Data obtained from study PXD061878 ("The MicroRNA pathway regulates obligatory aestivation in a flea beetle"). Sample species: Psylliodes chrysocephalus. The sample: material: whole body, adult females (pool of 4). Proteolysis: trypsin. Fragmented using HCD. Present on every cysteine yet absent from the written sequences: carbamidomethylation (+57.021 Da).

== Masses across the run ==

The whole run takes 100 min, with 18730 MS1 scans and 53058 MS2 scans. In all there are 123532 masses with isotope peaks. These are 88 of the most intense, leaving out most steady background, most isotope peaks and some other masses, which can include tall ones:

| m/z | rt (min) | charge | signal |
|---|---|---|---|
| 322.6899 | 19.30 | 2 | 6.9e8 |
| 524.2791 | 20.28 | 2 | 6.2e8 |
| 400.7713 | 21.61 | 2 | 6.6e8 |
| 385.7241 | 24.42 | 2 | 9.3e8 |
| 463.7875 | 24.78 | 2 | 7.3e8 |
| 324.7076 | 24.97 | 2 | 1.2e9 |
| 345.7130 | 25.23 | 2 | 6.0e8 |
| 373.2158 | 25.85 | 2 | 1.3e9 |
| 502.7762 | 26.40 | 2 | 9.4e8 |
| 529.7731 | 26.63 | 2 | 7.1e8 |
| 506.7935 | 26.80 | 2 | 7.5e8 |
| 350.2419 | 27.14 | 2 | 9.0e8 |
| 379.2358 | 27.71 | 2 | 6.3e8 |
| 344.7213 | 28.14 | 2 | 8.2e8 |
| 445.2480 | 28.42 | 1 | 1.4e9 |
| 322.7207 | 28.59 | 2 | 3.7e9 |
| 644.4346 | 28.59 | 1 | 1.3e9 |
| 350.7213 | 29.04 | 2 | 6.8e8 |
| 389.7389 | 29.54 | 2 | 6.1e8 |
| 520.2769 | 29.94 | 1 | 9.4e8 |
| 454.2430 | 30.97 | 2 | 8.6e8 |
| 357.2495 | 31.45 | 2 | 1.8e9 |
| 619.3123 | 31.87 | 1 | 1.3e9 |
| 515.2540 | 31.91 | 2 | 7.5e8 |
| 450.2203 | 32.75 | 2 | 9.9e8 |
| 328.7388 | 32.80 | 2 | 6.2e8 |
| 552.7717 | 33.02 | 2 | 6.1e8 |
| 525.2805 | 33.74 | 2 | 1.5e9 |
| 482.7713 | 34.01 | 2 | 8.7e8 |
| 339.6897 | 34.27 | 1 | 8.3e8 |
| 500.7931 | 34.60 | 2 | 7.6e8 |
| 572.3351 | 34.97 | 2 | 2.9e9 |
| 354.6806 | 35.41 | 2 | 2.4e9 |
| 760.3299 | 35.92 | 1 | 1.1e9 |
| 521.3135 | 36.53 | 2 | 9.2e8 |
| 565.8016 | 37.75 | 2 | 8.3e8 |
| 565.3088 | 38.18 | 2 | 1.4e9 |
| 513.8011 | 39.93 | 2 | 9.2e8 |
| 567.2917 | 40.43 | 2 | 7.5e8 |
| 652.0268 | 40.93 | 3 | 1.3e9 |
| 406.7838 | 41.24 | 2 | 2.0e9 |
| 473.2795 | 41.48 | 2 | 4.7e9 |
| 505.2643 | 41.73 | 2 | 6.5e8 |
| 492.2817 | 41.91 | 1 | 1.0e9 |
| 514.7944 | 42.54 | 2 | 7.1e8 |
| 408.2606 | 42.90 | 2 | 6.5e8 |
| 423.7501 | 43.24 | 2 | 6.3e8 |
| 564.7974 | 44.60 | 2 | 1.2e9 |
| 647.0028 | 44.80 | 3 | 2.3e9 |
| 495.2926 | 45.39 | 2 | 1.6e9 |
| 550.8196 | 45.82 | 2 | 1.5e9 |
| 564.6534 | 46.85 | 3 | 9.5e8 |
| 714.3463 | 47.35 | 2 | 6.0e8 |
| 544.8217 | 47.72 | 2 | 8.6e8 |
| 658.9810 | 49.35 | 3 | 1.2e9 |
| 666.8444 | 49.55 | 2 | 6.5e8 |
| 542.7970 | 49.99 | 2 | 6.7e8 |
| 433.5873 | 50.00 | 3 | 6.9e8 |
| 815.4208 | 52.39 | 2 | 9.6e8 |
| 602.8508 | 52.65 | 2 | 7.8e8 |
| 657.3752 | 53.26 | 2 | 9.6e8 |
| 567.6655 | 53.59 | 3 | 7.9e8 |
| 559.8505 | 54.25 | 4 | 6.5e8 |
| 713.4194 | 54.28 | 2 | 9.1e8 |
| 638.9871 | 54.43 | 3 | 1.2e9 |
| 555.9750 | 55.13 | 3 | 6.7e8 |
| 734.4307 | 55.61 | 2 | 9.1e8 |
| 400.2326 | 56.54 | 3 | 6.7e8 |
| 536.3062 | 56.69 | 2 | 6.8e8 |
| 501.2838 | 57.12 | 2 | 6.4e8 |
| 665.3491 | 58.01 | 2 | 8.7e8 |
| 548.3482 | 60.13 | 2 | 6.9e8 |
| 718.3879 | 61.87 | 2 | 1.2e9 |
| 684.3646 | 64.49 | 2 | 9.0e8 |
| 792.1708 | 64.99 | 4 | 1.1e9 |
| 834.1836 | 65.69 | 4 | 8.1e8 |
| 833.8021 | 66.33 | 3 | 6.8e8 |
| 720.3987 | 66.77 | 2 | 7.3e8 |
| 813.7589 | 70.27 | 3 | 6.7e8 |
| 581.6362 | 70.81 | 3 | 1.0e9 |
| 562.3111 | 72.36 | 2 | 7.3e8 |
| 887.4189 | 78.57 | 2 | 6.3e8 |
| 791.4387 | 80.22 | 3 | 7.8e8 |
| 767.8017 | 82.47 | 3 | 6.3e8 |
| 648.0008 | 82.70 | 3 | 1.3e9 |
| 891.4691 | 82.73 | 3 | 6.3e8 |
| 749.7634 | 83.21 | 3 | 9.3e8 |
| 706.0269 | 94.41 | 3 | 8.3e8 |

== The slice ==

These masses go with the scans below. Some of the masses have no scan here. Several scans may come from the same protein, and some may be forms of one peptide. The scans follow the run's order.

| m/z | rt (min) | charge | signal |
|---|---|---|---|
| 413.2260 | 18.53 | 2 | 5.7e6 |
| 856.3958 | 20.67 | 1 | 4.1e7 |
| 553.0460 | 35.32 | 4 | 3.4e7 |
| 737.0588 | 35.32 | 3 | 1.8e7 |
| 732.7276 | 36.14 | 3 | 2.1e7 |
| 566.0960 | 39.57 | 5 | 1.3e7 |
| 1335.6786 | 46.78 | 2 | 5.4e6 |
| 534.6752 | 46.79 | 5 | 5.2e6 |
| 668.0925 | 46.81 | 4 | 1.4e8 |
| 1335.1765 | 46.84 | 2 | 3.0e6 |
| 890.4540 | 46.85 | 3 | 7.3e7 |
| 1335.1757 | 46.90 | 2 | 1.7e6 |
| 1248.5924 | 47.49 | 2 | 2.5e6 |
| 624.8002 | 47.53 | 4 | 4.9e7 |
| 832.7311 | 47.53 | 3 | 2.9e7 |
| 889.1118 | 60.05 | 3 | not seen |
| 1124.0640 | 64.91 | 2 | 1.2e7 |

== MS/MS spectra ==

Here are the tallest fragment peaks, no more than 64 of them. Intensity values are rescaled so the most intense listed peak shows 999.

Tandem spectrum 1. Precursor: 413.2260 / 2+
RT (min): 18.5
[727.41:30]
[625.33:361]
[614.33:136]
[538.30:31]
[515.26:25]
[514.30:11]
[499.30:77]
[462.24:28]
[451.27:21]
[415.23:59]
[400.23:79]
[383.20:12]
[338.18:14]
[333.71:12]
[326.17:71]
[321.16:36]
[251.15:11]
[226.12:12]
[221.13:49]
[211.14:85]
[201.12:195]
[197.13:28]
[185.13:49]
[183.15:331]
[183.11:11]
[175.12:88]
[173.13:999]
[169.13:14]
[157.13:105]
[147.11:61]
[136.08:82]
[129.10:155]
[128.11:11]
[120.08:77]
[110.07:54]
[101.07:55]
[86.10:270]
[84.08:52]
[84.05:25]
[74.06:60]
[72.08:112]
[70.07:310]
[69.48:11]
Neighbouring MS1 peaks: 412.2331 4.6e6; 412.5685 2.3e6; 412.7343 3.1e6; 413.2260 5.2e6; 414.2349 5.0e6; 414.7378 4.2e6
Annotation: 175.12: y1+, 338.18: y2+, 451.27: y3+, 538.30: y4+, 625.33: y5+, 201.12: b2+, 321.16: y2-NH3+, 183.11: b2-H2O+, 74.06: a1+, 173.13: a2+, 72.08: imm(V), 86.10: imm(L/I), 136.08: imm(Y)
Leading candidate: TVSSLYR (secure, 99%)

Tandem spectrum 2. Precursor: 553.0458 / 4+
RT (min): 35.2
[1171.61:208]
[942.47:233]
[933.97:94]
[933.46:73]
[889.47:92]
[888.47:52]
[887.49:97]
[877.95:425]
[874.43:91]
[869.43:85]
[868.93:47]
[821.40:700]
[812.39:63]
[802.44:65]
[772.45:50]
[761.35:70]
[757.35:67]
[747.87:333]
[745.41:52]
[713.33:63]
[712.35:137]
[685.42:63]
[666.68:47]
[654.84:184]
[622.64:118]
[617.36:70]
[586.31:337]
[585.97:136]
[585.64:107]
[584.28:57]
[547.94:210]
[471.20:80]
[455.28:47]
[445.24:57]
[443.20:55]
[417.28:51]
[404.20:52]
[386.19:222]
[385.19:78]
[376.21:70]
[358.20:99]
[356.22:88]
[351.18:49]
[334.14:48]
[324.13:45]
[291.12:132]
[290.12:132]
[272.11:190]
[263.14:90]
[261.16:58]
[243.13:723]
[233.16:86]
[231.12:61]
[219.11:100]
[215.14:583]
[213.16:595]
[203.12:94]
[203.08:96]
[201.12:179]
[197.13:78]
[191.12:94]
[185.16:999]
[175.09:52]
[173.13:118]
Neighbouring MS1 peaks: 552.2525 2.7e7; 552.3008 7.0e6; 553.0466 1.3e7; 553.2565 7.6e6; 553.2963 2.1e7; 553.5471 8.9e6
Annotation: 417.28: y4+, 617.36: y6+, 745.41: y8+, 802.44: y9+, 889.47: y10+, 445.24: y10++, 1171.61: y13+, 586.31: y13++, 654.84: y14++, 712.35: y15++, 747.87: y16++, 821.40: y17++, 547.94: y17+++, 877.95: y18++, 585.64: y18+++, 942.47: y19++, 213.16: b2+, 455.28: b4+, 201.12: y2-NH3+, 812.39: y17-H2O++, 868.93: y18-H2O++, 869.43: y18-NH3++, 933.46: y19-H2O++, 185.16: a2+, 191.12: int(FA-CO), 215.14: int(IE-CO), 219.11: int(FA), 233.16: int(IF-CO), 243.13: int(IE), 261.16: int(IF), 324.13: int(ADH), 334.14: int(FAD), 356.22: int(IEI), 471.20: int(FADH), 585.97: y18+++ M+1, 933.97: y19-H2O++ M+1
Leading candidate: LVIEIFADHPGQSGGAAEK[Methyl]GAK (favoured, 70%); alternatively LVIEIFADHPGQSGGAAE[Methyl]KGAK (outside chance, 10%)
Positional isomers that this scan does not fully resolve.

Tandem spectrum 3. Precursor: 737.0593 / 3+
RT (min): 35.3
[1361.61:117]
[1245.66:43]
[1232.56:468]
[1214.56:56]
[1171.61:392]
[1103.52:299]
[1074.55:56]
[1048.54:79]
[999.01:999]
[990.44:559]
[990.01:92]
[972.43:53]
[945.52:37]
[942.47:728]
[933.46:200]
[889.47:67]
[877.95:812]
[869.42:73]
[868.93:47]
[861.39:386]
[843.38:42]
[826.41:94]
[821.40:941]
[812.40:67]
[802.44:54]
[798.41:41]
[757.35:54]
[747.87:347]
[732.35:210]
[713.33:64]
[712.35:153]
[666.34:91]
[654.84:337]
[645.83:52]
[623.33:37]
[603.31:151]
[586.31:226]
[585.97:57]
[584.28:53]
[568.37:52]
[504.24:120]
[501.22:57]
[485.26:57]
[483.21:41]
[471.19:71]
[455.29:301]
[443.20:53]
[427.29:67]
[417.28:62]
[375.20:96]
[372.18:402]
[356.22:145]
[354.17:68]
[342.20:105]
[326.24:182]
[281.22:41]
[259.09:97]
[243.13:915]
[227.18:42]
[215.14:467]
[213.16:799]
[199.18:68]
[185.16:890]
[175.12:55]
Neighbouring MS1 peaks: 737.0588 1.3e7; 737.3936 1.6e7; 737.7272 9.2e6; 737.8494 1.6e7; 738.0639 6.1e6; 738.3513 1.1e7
Annotation: 417.28: y4+, 802.44: y9+, 889.47: y10+, 1074.55: y12+, 1171.61: y13+, 586.31: y13++, 654.84: y14++, 712.35: y15++, 747.87: y16++, 821.40: y17++, 877.95: y18++, 942.47: y19++, 999.01: y20++, 666.34: y20+++, 1048.54: y21++, 213.16: b2+, 326.24: b3+, 455.29: b4+, 568.37: b5+, 645.83: y14-H2O++, 812.40: y17-H2O++, 868.93: y18-H2O++, 869.42: y18-NH3++, 933.46: y19-H2O++, 990.01: y20-H2O++, 185.16: a2+, 427.29: a4+, 215.14: int(IE-CO), 243.13: int(IE), 342.20: int(VIE), 356.22: int(IEI)
Leading candidate: LVIEIFADHPGQSGGAAEK[Methyl]GAK (favoured, 70%); alternatively LVIEIFADHPGQSGGAAE[Methyl]KGAK (outside chance, 10%); alternatively LVIEIFADHPGQSGGAAEKGAK[Methyl] (outside chance, 10%)
Positional isomers that this scan does not fully resolve.

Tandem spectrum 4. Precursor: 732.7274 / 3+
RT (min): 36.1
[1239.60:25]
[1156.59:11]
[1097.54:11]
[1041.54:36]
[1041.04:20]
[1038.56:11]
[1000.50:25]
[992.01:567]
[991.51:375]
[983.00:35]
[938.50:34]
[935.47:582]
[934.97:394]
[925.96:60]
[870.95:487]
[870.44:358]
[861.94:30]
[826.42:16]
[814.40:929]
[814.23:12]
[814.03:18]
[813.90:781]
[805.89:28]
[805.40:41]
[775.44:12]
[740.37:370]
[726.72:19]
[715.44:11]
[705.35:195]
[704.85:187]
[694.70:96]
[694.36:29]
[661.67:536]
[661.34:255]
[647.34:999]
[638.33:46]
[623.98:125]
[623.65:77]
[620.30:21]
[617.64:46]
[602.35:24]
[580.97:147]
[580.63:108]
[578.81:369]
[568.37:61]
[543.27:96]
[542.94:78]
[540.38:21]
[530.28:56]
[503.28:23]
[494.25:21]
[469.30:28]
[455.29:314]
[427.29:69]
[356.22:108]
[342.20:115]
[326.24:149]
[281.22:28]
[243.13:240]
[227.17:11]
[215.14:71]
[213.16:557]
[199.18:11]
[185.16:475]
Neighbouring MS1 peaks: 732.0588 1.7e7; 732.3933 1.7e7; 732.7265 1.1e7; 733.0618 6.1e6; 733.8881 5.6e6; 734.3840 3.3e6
Annotation: 705.35: y15++, 814.40: y17++, 870.95: y18++, 935.47: y19++, 623.98: y19+++, 992.01: y20++, 661.67: y20+++, 1041.54: y21++, 694.70: y21+++, 213.16: b2+, 326.24: b3+, 455.29: b4+, 568.37: b5+, 715.44: b6+, 1038.56: b9+, 805.40: y17-H2O++, 805.89: y17-NH3++, 861.94: y18-H2O++, 983.00: y20-H2O++, 185.16: a2+, 427.29: a4+, 540.38: a5+, 726.72: prec-NH3+++, 215.14: int(IE-CO), 243.13: int(IE), 342.20: int(VIE), 356.22: int(IEI)
Leading candidate: LVIEIFADHPGQSGGAAEKGAK as its M+1 isotope (probable, 85%)

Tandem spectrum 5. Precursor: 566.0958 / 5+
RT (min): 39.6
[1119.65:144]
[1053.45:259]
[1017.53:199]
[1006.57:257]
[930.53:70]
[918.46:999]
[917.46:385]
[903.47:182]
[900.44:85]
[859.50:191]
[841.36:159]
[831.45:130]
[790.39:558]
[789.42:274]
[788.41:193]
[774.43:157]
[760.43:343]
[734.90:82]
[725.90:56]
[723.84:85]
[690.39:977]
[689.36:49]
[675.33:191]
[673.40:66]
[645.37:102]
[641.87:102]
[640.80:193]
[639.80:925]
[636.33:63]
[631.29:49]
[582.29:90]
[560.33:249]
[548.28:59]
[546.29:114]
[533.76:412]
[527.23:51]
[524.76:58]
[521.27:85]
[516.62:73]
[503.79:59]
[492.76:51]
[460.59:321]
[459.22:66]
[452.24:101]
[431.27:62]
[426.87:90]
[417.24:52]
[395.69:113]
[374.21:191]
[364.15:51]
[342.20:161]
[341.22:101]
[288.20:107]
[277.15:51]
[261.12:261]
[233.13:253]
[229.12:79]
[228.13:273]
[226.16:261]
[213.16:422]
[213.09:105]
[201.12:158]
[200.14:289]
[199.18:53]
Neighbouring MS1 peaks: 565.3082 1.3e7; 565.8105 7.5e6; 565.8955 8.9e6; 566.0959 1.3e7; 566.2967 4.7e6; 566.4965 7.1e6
Annotation: 431.27: y3+, 673.40: y5+, 760.43: y6+, 859.50: y7+, 1006.57: y8+, 503.79: y8++, 1119.65: y9+, 560.33: y9++, 641.87: y10++, 690.39: y11++, 460.59: y11+++, 725.90: y12++, 774.43: y13++, 516.62: y13+++, 226.16: b2+, 533.76: b10++, 582.29: b11++, 639.80: b12++, 426.87: b12+++, 459.22: b13+++, 723.84: b14++, 524.76: b10-H2O++, 631.29: b12-NH3++, 200.14: int(AK), 201.12: int(SL), 213.09: int(DP), 233.13: int(PY-CO), 261.12: int(PY), 277.15: int(YL), 374.21: int(PYL), 521.27: int(PYLF)
Leading candidate: PKPAKQEGDDPDPAPYLFVSLEQKR as its M+1 isotope (secure, 99%)

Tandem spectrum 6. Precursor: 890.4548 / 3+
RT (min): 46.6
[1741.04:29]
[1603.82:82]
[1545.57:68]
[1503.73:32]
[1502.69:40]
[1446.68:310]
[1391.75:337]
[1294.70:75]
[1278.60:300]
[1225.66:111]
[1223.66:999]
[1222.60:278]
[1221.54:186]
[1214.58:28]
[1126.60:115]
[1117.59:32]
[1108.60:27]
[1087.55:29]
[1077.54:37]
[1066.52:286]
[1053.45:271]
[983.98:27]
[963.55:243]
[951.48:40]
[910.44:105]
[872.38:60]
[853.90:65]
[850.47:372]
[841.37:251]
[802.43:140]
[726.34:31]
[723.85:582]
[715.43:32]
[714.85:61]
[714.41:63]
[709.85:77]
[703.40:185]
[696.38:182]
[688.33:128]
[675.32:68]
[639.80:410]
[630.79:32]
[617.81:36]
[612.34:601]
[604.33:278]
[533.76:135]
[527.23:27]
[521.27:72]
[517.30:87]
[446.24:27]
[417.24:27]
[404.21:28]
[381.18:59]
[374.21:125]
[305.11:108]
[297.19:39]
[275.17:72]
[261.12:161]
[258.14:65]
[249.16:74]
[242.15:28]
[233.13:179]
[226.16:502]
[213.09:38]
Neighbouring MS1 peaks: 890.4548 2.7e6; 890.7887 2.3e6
Annotation: 275.17: y2+, 404.21: y3+, 517.30: y4+, 604.33: y5+, 703.40: y6+, 850.47: y7+, 963.55: y8+, 1126.60: y9+, 1223.66: y10+, 612.34: y10++, 1294.70: y11+, 1391.75: y12+, 696.38: y12++, 1603.82: y14+, 802.43: y14++, 1222.60: y22++, 226.16: b2+, 951.48: b9+, 1066.52: b10+, 533.76: b10++, 1278.60: b12+, 639.80: b12++, 688.33: b13++, 1446.68: b14+, 723.85: b14++, 853.90: b16++, 910.44: b17++, 983.98: b18++, 258.14: y2-NH3+, 1108.60: y9-H2O+, 630.79: b12-H2O++, 714.85: b14-H2O++, 213.09: int(DP), 233.13: int(PY-CO), 261.12: int(PY), 297.19: int(KPA), 374.21: int(PYL), 381.18: int(PDPA), 521.27: int(PYLF)
Leading candidate: PKPAKQEGDDPDPAPYLFVSLEQK (secure, 99%)

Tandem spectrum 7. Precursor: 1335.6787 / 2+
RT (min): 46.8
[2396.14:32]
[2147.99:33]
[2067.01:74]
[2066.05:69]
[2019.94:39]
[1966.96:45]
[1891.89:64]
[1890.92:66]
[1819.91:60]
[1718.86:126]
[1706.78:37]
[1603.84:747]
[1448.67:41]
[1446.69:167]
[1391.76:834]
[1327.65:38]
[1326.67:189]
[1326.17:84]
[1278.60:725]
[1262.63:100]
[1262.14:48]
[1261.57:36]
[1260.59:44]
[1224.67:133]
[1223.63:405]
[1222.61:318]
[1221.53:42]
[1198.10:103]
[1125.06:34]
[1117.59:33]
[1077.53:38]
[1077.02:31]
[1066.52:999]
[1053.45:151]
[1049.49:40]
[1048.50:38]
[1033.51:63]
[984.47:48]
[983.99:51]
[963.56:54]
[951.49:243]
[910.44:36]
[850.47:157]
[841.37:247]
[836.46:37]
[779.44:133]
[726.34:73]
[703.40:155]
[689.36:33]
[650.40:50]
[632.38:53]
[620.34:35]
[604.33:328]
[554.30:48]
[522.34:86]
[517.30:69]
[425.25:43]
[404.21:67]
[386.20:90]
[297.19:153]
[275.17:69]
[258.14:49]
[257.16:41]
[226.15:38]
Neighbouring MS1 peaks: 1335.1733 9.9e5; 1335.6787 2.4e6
Annotation: 275.17: y2+, 404.21: y3+, 517.30: y4+, 604.33: y5+, 703.40: y6+, 850.47: y7+, 963.56: y8+, 1391.76: y12+, 1603.84: y14+, 1718.86: y15+, 1890.92: y17+, 2019.94: y18+, 2147.99: y19+, 1222.61: y22++, 226.15: b2+, 522.34: b5+, 650.40: b6+, 779.44: b7+, 836.46: b8+, 951.49: b9+, 1066.52: b10+, 1278.60: b12+, 1446.69: b14+, 1706.78: b16+, 1819.91: b17+, 910.44: b17++, 1966.96: b18+, 983.99: b18++, 2066.05: b19+, 1033.51: b19++, 1077.02: b20++, 1198.10: b22++, 1262.14: b23++, 257.16: y2-H2O+, 258.14: y2-NH3+, 386.20: y3-H2O+, 632.38: b6-H2O+, 1048.50: b10-H2O+, 1049.49: b10-NH3+, 1260.59: b12-H2O+, 1261.57: b12-NH3+, 1125.06: b21-NH3++, 1326.17: prec-H2O++, 1326.67: prec-NH3++, 297.19: int(KPA), 425.25: int(PAKQ), 554.30: int(PAKQE), 620.34: int(PYLFV), 689.36: int(PAPYLF)
Leading candidate: PKPAKQEGDDPDPAPYLFVSLEQK as its M+1 isotope (secure, 99%)

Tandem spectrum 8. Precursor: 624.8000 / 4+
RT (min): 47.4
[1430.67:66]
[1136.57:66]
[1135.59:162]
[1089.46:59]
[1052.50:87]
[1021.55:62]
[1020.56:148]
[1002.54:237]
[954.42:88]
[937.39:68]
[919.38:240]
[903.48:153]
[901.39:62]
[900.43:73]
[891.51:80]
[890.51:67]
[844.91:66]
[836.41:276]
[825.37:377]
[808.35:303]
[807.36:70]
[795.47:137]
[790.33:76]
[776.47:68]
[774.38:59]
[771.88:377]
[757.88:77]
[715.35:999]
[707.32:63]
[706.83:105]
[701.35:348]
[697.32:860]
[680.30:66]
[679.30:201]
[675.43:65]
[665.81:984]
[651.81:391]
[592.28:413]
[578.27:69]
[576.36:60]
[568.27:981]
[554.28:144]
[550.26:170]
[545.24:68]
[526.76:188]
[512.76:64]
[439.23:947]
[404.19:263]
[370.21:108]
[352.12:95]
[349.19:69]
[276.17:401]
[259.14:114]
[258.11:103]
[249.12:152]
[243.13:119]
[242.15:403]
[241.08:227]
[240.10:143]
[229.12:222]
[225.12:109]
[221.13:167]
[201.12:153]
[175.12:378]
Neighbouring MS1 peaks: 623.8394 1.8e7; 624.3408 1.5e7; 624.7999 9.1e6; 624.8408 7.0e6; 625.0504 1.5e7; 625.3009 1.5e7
Annotation: 175.12: y1+, 276.17: y2+, 439.23: y3+, 568.27: y4+, 697.32: y5+, 825.37: y6+, 954.42: y7+, 242.15: b2+, 370.21: b3+, 1052.50: b8+, 526.76: b8++, 592.28: b9++, 665.81: b10++, 715.35: b11++, 771.88: b12++, 836.41: b13++, 900.43: b14++, 259.14: y2-NH3+, 550.26: y4-H2O+, 679.30: y5-H2O+, 807.36: y6-H2O+, 808.35: y6-NH3+, 404.19: y6-H2O++, 937.39: y7-NH3+, 225.12: b2-NH3+, 706.83: b11-NH3++, 240.10: int(EQ-H2O), 258.11: int(EQ)
Leading candidate: LQQFFNHHMFVLEQEEYTR (secure, 99%)

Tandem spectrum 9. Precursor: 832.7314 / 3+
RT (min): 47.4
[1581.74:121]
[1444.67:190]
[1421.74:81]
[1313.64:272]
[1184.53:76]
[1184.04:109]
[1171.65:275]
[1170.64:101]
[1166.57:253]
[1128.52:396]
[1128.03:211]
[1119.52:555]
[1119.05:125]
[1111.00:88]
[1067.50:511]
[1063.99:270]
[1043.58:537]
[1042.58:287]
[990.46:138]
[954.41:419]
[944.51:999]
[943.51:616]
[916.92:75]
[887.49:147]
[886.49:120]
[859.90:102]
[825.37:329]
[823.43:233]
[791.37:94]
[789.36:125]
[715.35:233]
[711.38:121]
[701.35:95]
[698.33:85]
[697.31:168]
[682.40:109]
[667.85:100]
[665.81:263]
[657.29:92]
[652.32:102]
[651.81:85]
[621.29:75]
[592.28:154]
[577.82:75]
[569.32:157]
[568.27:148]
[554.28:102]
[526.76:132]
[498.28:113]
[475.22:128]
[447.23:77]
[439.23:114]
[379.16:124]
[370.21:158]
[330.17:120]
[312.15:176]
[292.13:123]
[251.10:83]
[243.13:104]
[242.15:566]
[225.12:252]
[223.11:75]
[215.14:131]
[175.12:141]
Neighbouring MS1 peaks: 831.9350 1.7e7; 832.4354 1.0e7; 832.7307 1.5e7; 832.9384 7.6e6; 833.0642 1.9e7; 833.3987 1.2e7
The same neutral mass as scan 8, at another charge and at about the same time. Recurring here: that scan's b10++, b11++, y1+, y3+, y4+, y5+, y6+ and y7+.
Annotation: 175.12: y1+, 439.23: y3+, 568.27: y4+, 697.31: y5+, 825.37: y6+, 954.41: y7+, 1067.50: y8+, 1166.57: y9+, 1313.64: y10+, 1444.67: y11+, 1581.74: y12+, 791.37: y12++, 859.90: y13++, 916.92: y14++, 990.46: y15++, 1063.99: y16++, 1128.03: y17++, 242.15: b2+, 370.21: b3+, 526.76: b8++, 592.28: b9++, 665.81: b10++, 715.35: b11++, 1119.52: y17-NH3++, 225.12: b2-NH3+, 657.29: b10-NH3++, 1128.52: y17++ M+1
Leading candidate: LQQFFNHHMFVLEQEEYTR (secure, 99%)

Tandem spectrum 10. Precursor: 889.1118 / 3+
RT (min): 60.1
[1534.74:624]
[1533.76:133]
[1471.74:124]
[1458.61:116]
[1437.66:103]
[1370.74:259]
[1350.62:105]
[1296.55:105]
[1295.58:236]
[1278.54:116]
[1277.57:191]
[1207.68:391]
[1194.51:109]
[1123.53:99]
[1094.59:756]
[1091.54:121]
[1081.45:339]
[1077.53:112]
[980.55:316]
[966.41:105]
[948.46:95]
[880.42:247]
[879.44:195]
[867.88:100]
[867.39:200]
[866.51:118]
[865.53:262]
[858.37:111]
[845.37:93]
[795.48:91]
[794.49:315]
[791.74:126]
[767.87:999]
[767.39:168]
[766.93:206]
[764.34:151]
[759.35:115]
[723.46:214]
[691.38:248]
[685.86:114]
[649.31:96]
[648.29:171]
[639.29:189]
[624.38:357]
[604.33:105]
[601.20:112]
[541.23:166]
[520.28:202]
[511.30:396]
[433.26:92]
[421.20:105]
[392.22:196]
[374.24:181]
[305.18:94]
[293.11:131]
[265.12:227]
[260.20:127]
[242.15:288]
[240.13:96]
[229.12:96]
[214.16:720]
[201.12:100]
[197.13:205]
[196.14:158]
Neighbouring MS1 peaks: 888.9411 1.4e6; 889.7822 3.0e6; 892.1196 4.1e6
Annotation: 260.20: y2+, 374.24: y3+, 511.30: y4+, 624.38: y5+, 723.46: y6+, 794.49: y7+, 865.53: y8+, 433.26: y8++, 980.55: y9+, 1094.59: y10+, 1207.68: y11+, 604.33: y11++, 1370.74: y12+, 791.74: y21+++, 293.11: b2+, 421.20: b3+, 520.28: b4+, 764.34: b6+, 966.41: b8+, 1081.45: b9+, 541.23: b9++, 1295.58: b11+, 648.29: b11++, 1277.57: b11-H2O+, 1278.54: b11-NH3+, 639.29: b11-H2O++, 265.12: a2+, 201.12: int(VE-CO), 229.12: int(VE), 242.15: int(AAV)
Leading candidate: YEKVEDMADLTYLNDAAVLHNLK (secure, 99%)

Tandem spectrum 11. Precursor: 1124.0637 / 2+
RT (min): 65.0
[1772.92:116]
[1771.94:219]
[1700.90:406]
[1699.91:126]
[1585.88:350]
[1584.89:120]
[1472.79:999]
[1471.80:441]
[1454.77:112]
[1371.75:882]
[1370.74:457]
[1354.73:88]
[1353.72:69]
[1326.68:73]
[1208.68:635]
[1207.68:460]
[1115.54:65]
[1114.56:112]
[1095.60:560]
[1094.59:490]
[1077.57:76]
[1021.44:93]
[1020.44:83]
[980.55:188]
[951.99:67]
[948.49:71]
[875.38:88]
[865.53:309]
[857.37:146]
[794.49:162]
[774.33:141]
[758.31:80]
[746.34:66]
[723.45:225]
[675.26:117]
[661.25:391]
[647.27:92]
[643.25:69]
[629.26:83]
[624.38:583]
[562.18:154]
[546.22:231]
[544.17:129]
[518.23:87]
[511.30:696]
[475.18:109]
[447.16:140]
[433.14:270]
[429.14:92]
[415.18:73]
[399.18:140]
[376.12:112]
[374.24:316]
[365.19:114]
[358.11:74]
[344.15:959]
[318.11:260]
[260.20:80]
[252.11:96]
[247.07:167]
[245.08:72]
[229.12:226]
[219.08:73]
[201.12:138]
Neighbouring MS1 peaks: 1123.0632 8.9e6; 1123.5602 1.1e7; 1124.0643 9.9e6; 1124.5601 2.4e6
Annotation: 260.20: y2+, 374.24: y3+, 511.30: y4+, 624.38: y5+, 723.45: y6+, 794.49: y7+, 865.53: y8+, 980.55: y9+, 1094.59: y10+, 1207.68: y11+, 1370.74: y12+, 1471.80: y13+, 1584.89: y14+, 1699.91: y15+, 229.12: b2+, 344.15: b3+, 475.18: b4+, 546.22: b5+, 661.25: b6+, 774.33: b7+, 875.38: b8+, 1077.57: y10-NH3+, 1353.72: y12-NH3+, 1454.77: y13-NH3+, 857.37: b8-H2O+, 1020.44: b9-H2O+, 201.12: a2+, 518.23: a5+, 746.34: a7+, 219.08: int(DM-CO), 245.08: int(ED), 247.07: int(DM), 252.11: int(HN), 318.11: int(DMA), 358.11: int(EDM-H2O), 365.19: int(LHN), 376.12: int(EDM), 433.14: int(DMAD), 447.16: int(EDMA), 1021.44: b9-H2O+ M+1, 1095.60: y10+ M+1, 1208.68: y11+ M+1, 1354.73: y12-NH3+ M+1, 1371.75: y12+ M+1, 1472.79: y13+ M+1, 1585.88: y14+ M+1, 1700.90: y15+ M+1
Leading candidate: VEDMADLTYLNDAAVLHNLK as its M+2 isotope (secure, 99%)

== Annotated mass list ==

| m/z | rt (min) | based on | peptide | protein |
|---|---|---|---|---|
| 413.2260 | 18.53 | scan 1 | TVSSLYR | a variant or close relative of Myosin heavy chain, muscle (A0A9P0CBR1) |
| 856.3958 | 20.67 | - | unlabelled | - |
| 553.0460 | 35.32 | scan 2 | LVIEIFADHPGQSGGAAEK[Methyl]GAK (uncertain) | a variant or close relative of Myosin heavy chain, muscle (A0A9P0CBR1), if the peptide is right |
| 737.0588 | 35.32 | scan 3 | LVIEIFADHPGQSGGAAEK[Methyl]GAK (site uncertain) | a variant or close relative of Myosin heavy chain, muscle (A0A9P0CBR1) |
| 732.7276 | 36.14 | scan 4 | LVIEIFADHPGQSGGAAEKGAK as its M+1 isotope | a variant or close relative of Myosin heavy chain, muscle (A0A9P0CBR1) |
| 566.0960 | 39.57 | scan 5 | PKPAKQEGDDPDPAPYLFVSLEQKR as its M+1 isotope | Myosin heavy chain, muscle (A0A9P0CBR1) |
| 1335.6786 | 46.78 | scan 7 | PKPAKQEGDDPDPAPYLFVSLEQK as its M+1 isotope | Myosin heavy chain, muscle (A0A9P0CBR1) |
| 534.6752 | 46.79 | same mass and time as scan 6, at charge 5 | PKPAKQEGDDPDPAPYLFVSLEQK | Myosin heavy chain, muscle (A0A9P0CBR1) |
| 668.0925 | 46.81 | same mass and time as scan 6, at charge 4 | PKPAKQEGDDPDPAPYLFVSLEQK | Myosin heavy chain, muscle (A0A9P0CBR1) |
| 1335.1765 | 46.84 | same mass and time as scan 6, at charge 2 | PKPAKQEGDDPDPAPYLFVSLEQK | Myosin heavy chain, muscle (A0A9P0CBR1) |
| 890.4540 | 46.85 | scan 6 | PKPAKQEGDDPDPAPYLFVSLEQK | Myosin heavy chain, muscle (A0A9P0CBR1) |
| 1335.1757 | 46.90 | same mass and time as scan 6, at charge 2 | PKPAKQEGDDPDPAPYLFVSLEQK | Myosin heavy chain, muscle (A0A9P0CBR1) |
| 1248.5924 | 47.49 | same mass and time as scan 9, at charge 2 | LQQFFNHHMFVLEQEEYTR | a variant or close relative of Myosin heavy chain, muscle (A0A9P0CBR1) |
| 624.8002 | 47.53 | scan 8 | LQQFFNHHMFVLEQEEYTR | a variant or close relative of Myosin heavy chain, muscle (A0A9P0CBR1) |
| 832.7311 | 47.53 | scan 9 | LQQFFNHHMFVLEQEEYTR | a variant or close relative of Myosin heavy chain, muscle (A0A9P0CBR1) |
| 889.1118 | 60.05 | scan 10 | YEKVEDMADLTYLNDAAVLHNLK | a variant or close relative of Myosin heavy chain, muscle (A0A9P0CBR1) |
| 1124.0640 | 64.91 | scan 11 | VEDMADLTYLNDAAVLHNLK as its M+2 isotope | a variant or close relative of Myosin heavy chain, muscle (A0A9P0CBR1) |

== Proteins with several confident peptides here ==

- Scans 1, 3, 4, 5, 6, 7, 8, 9, 10 and 11: 7 peptides of Myosin heavy chain, muscle (PSYICH_LOCUS1747, A0A9P0CBR1) or of its close relatives. Scan 2 may belong here too.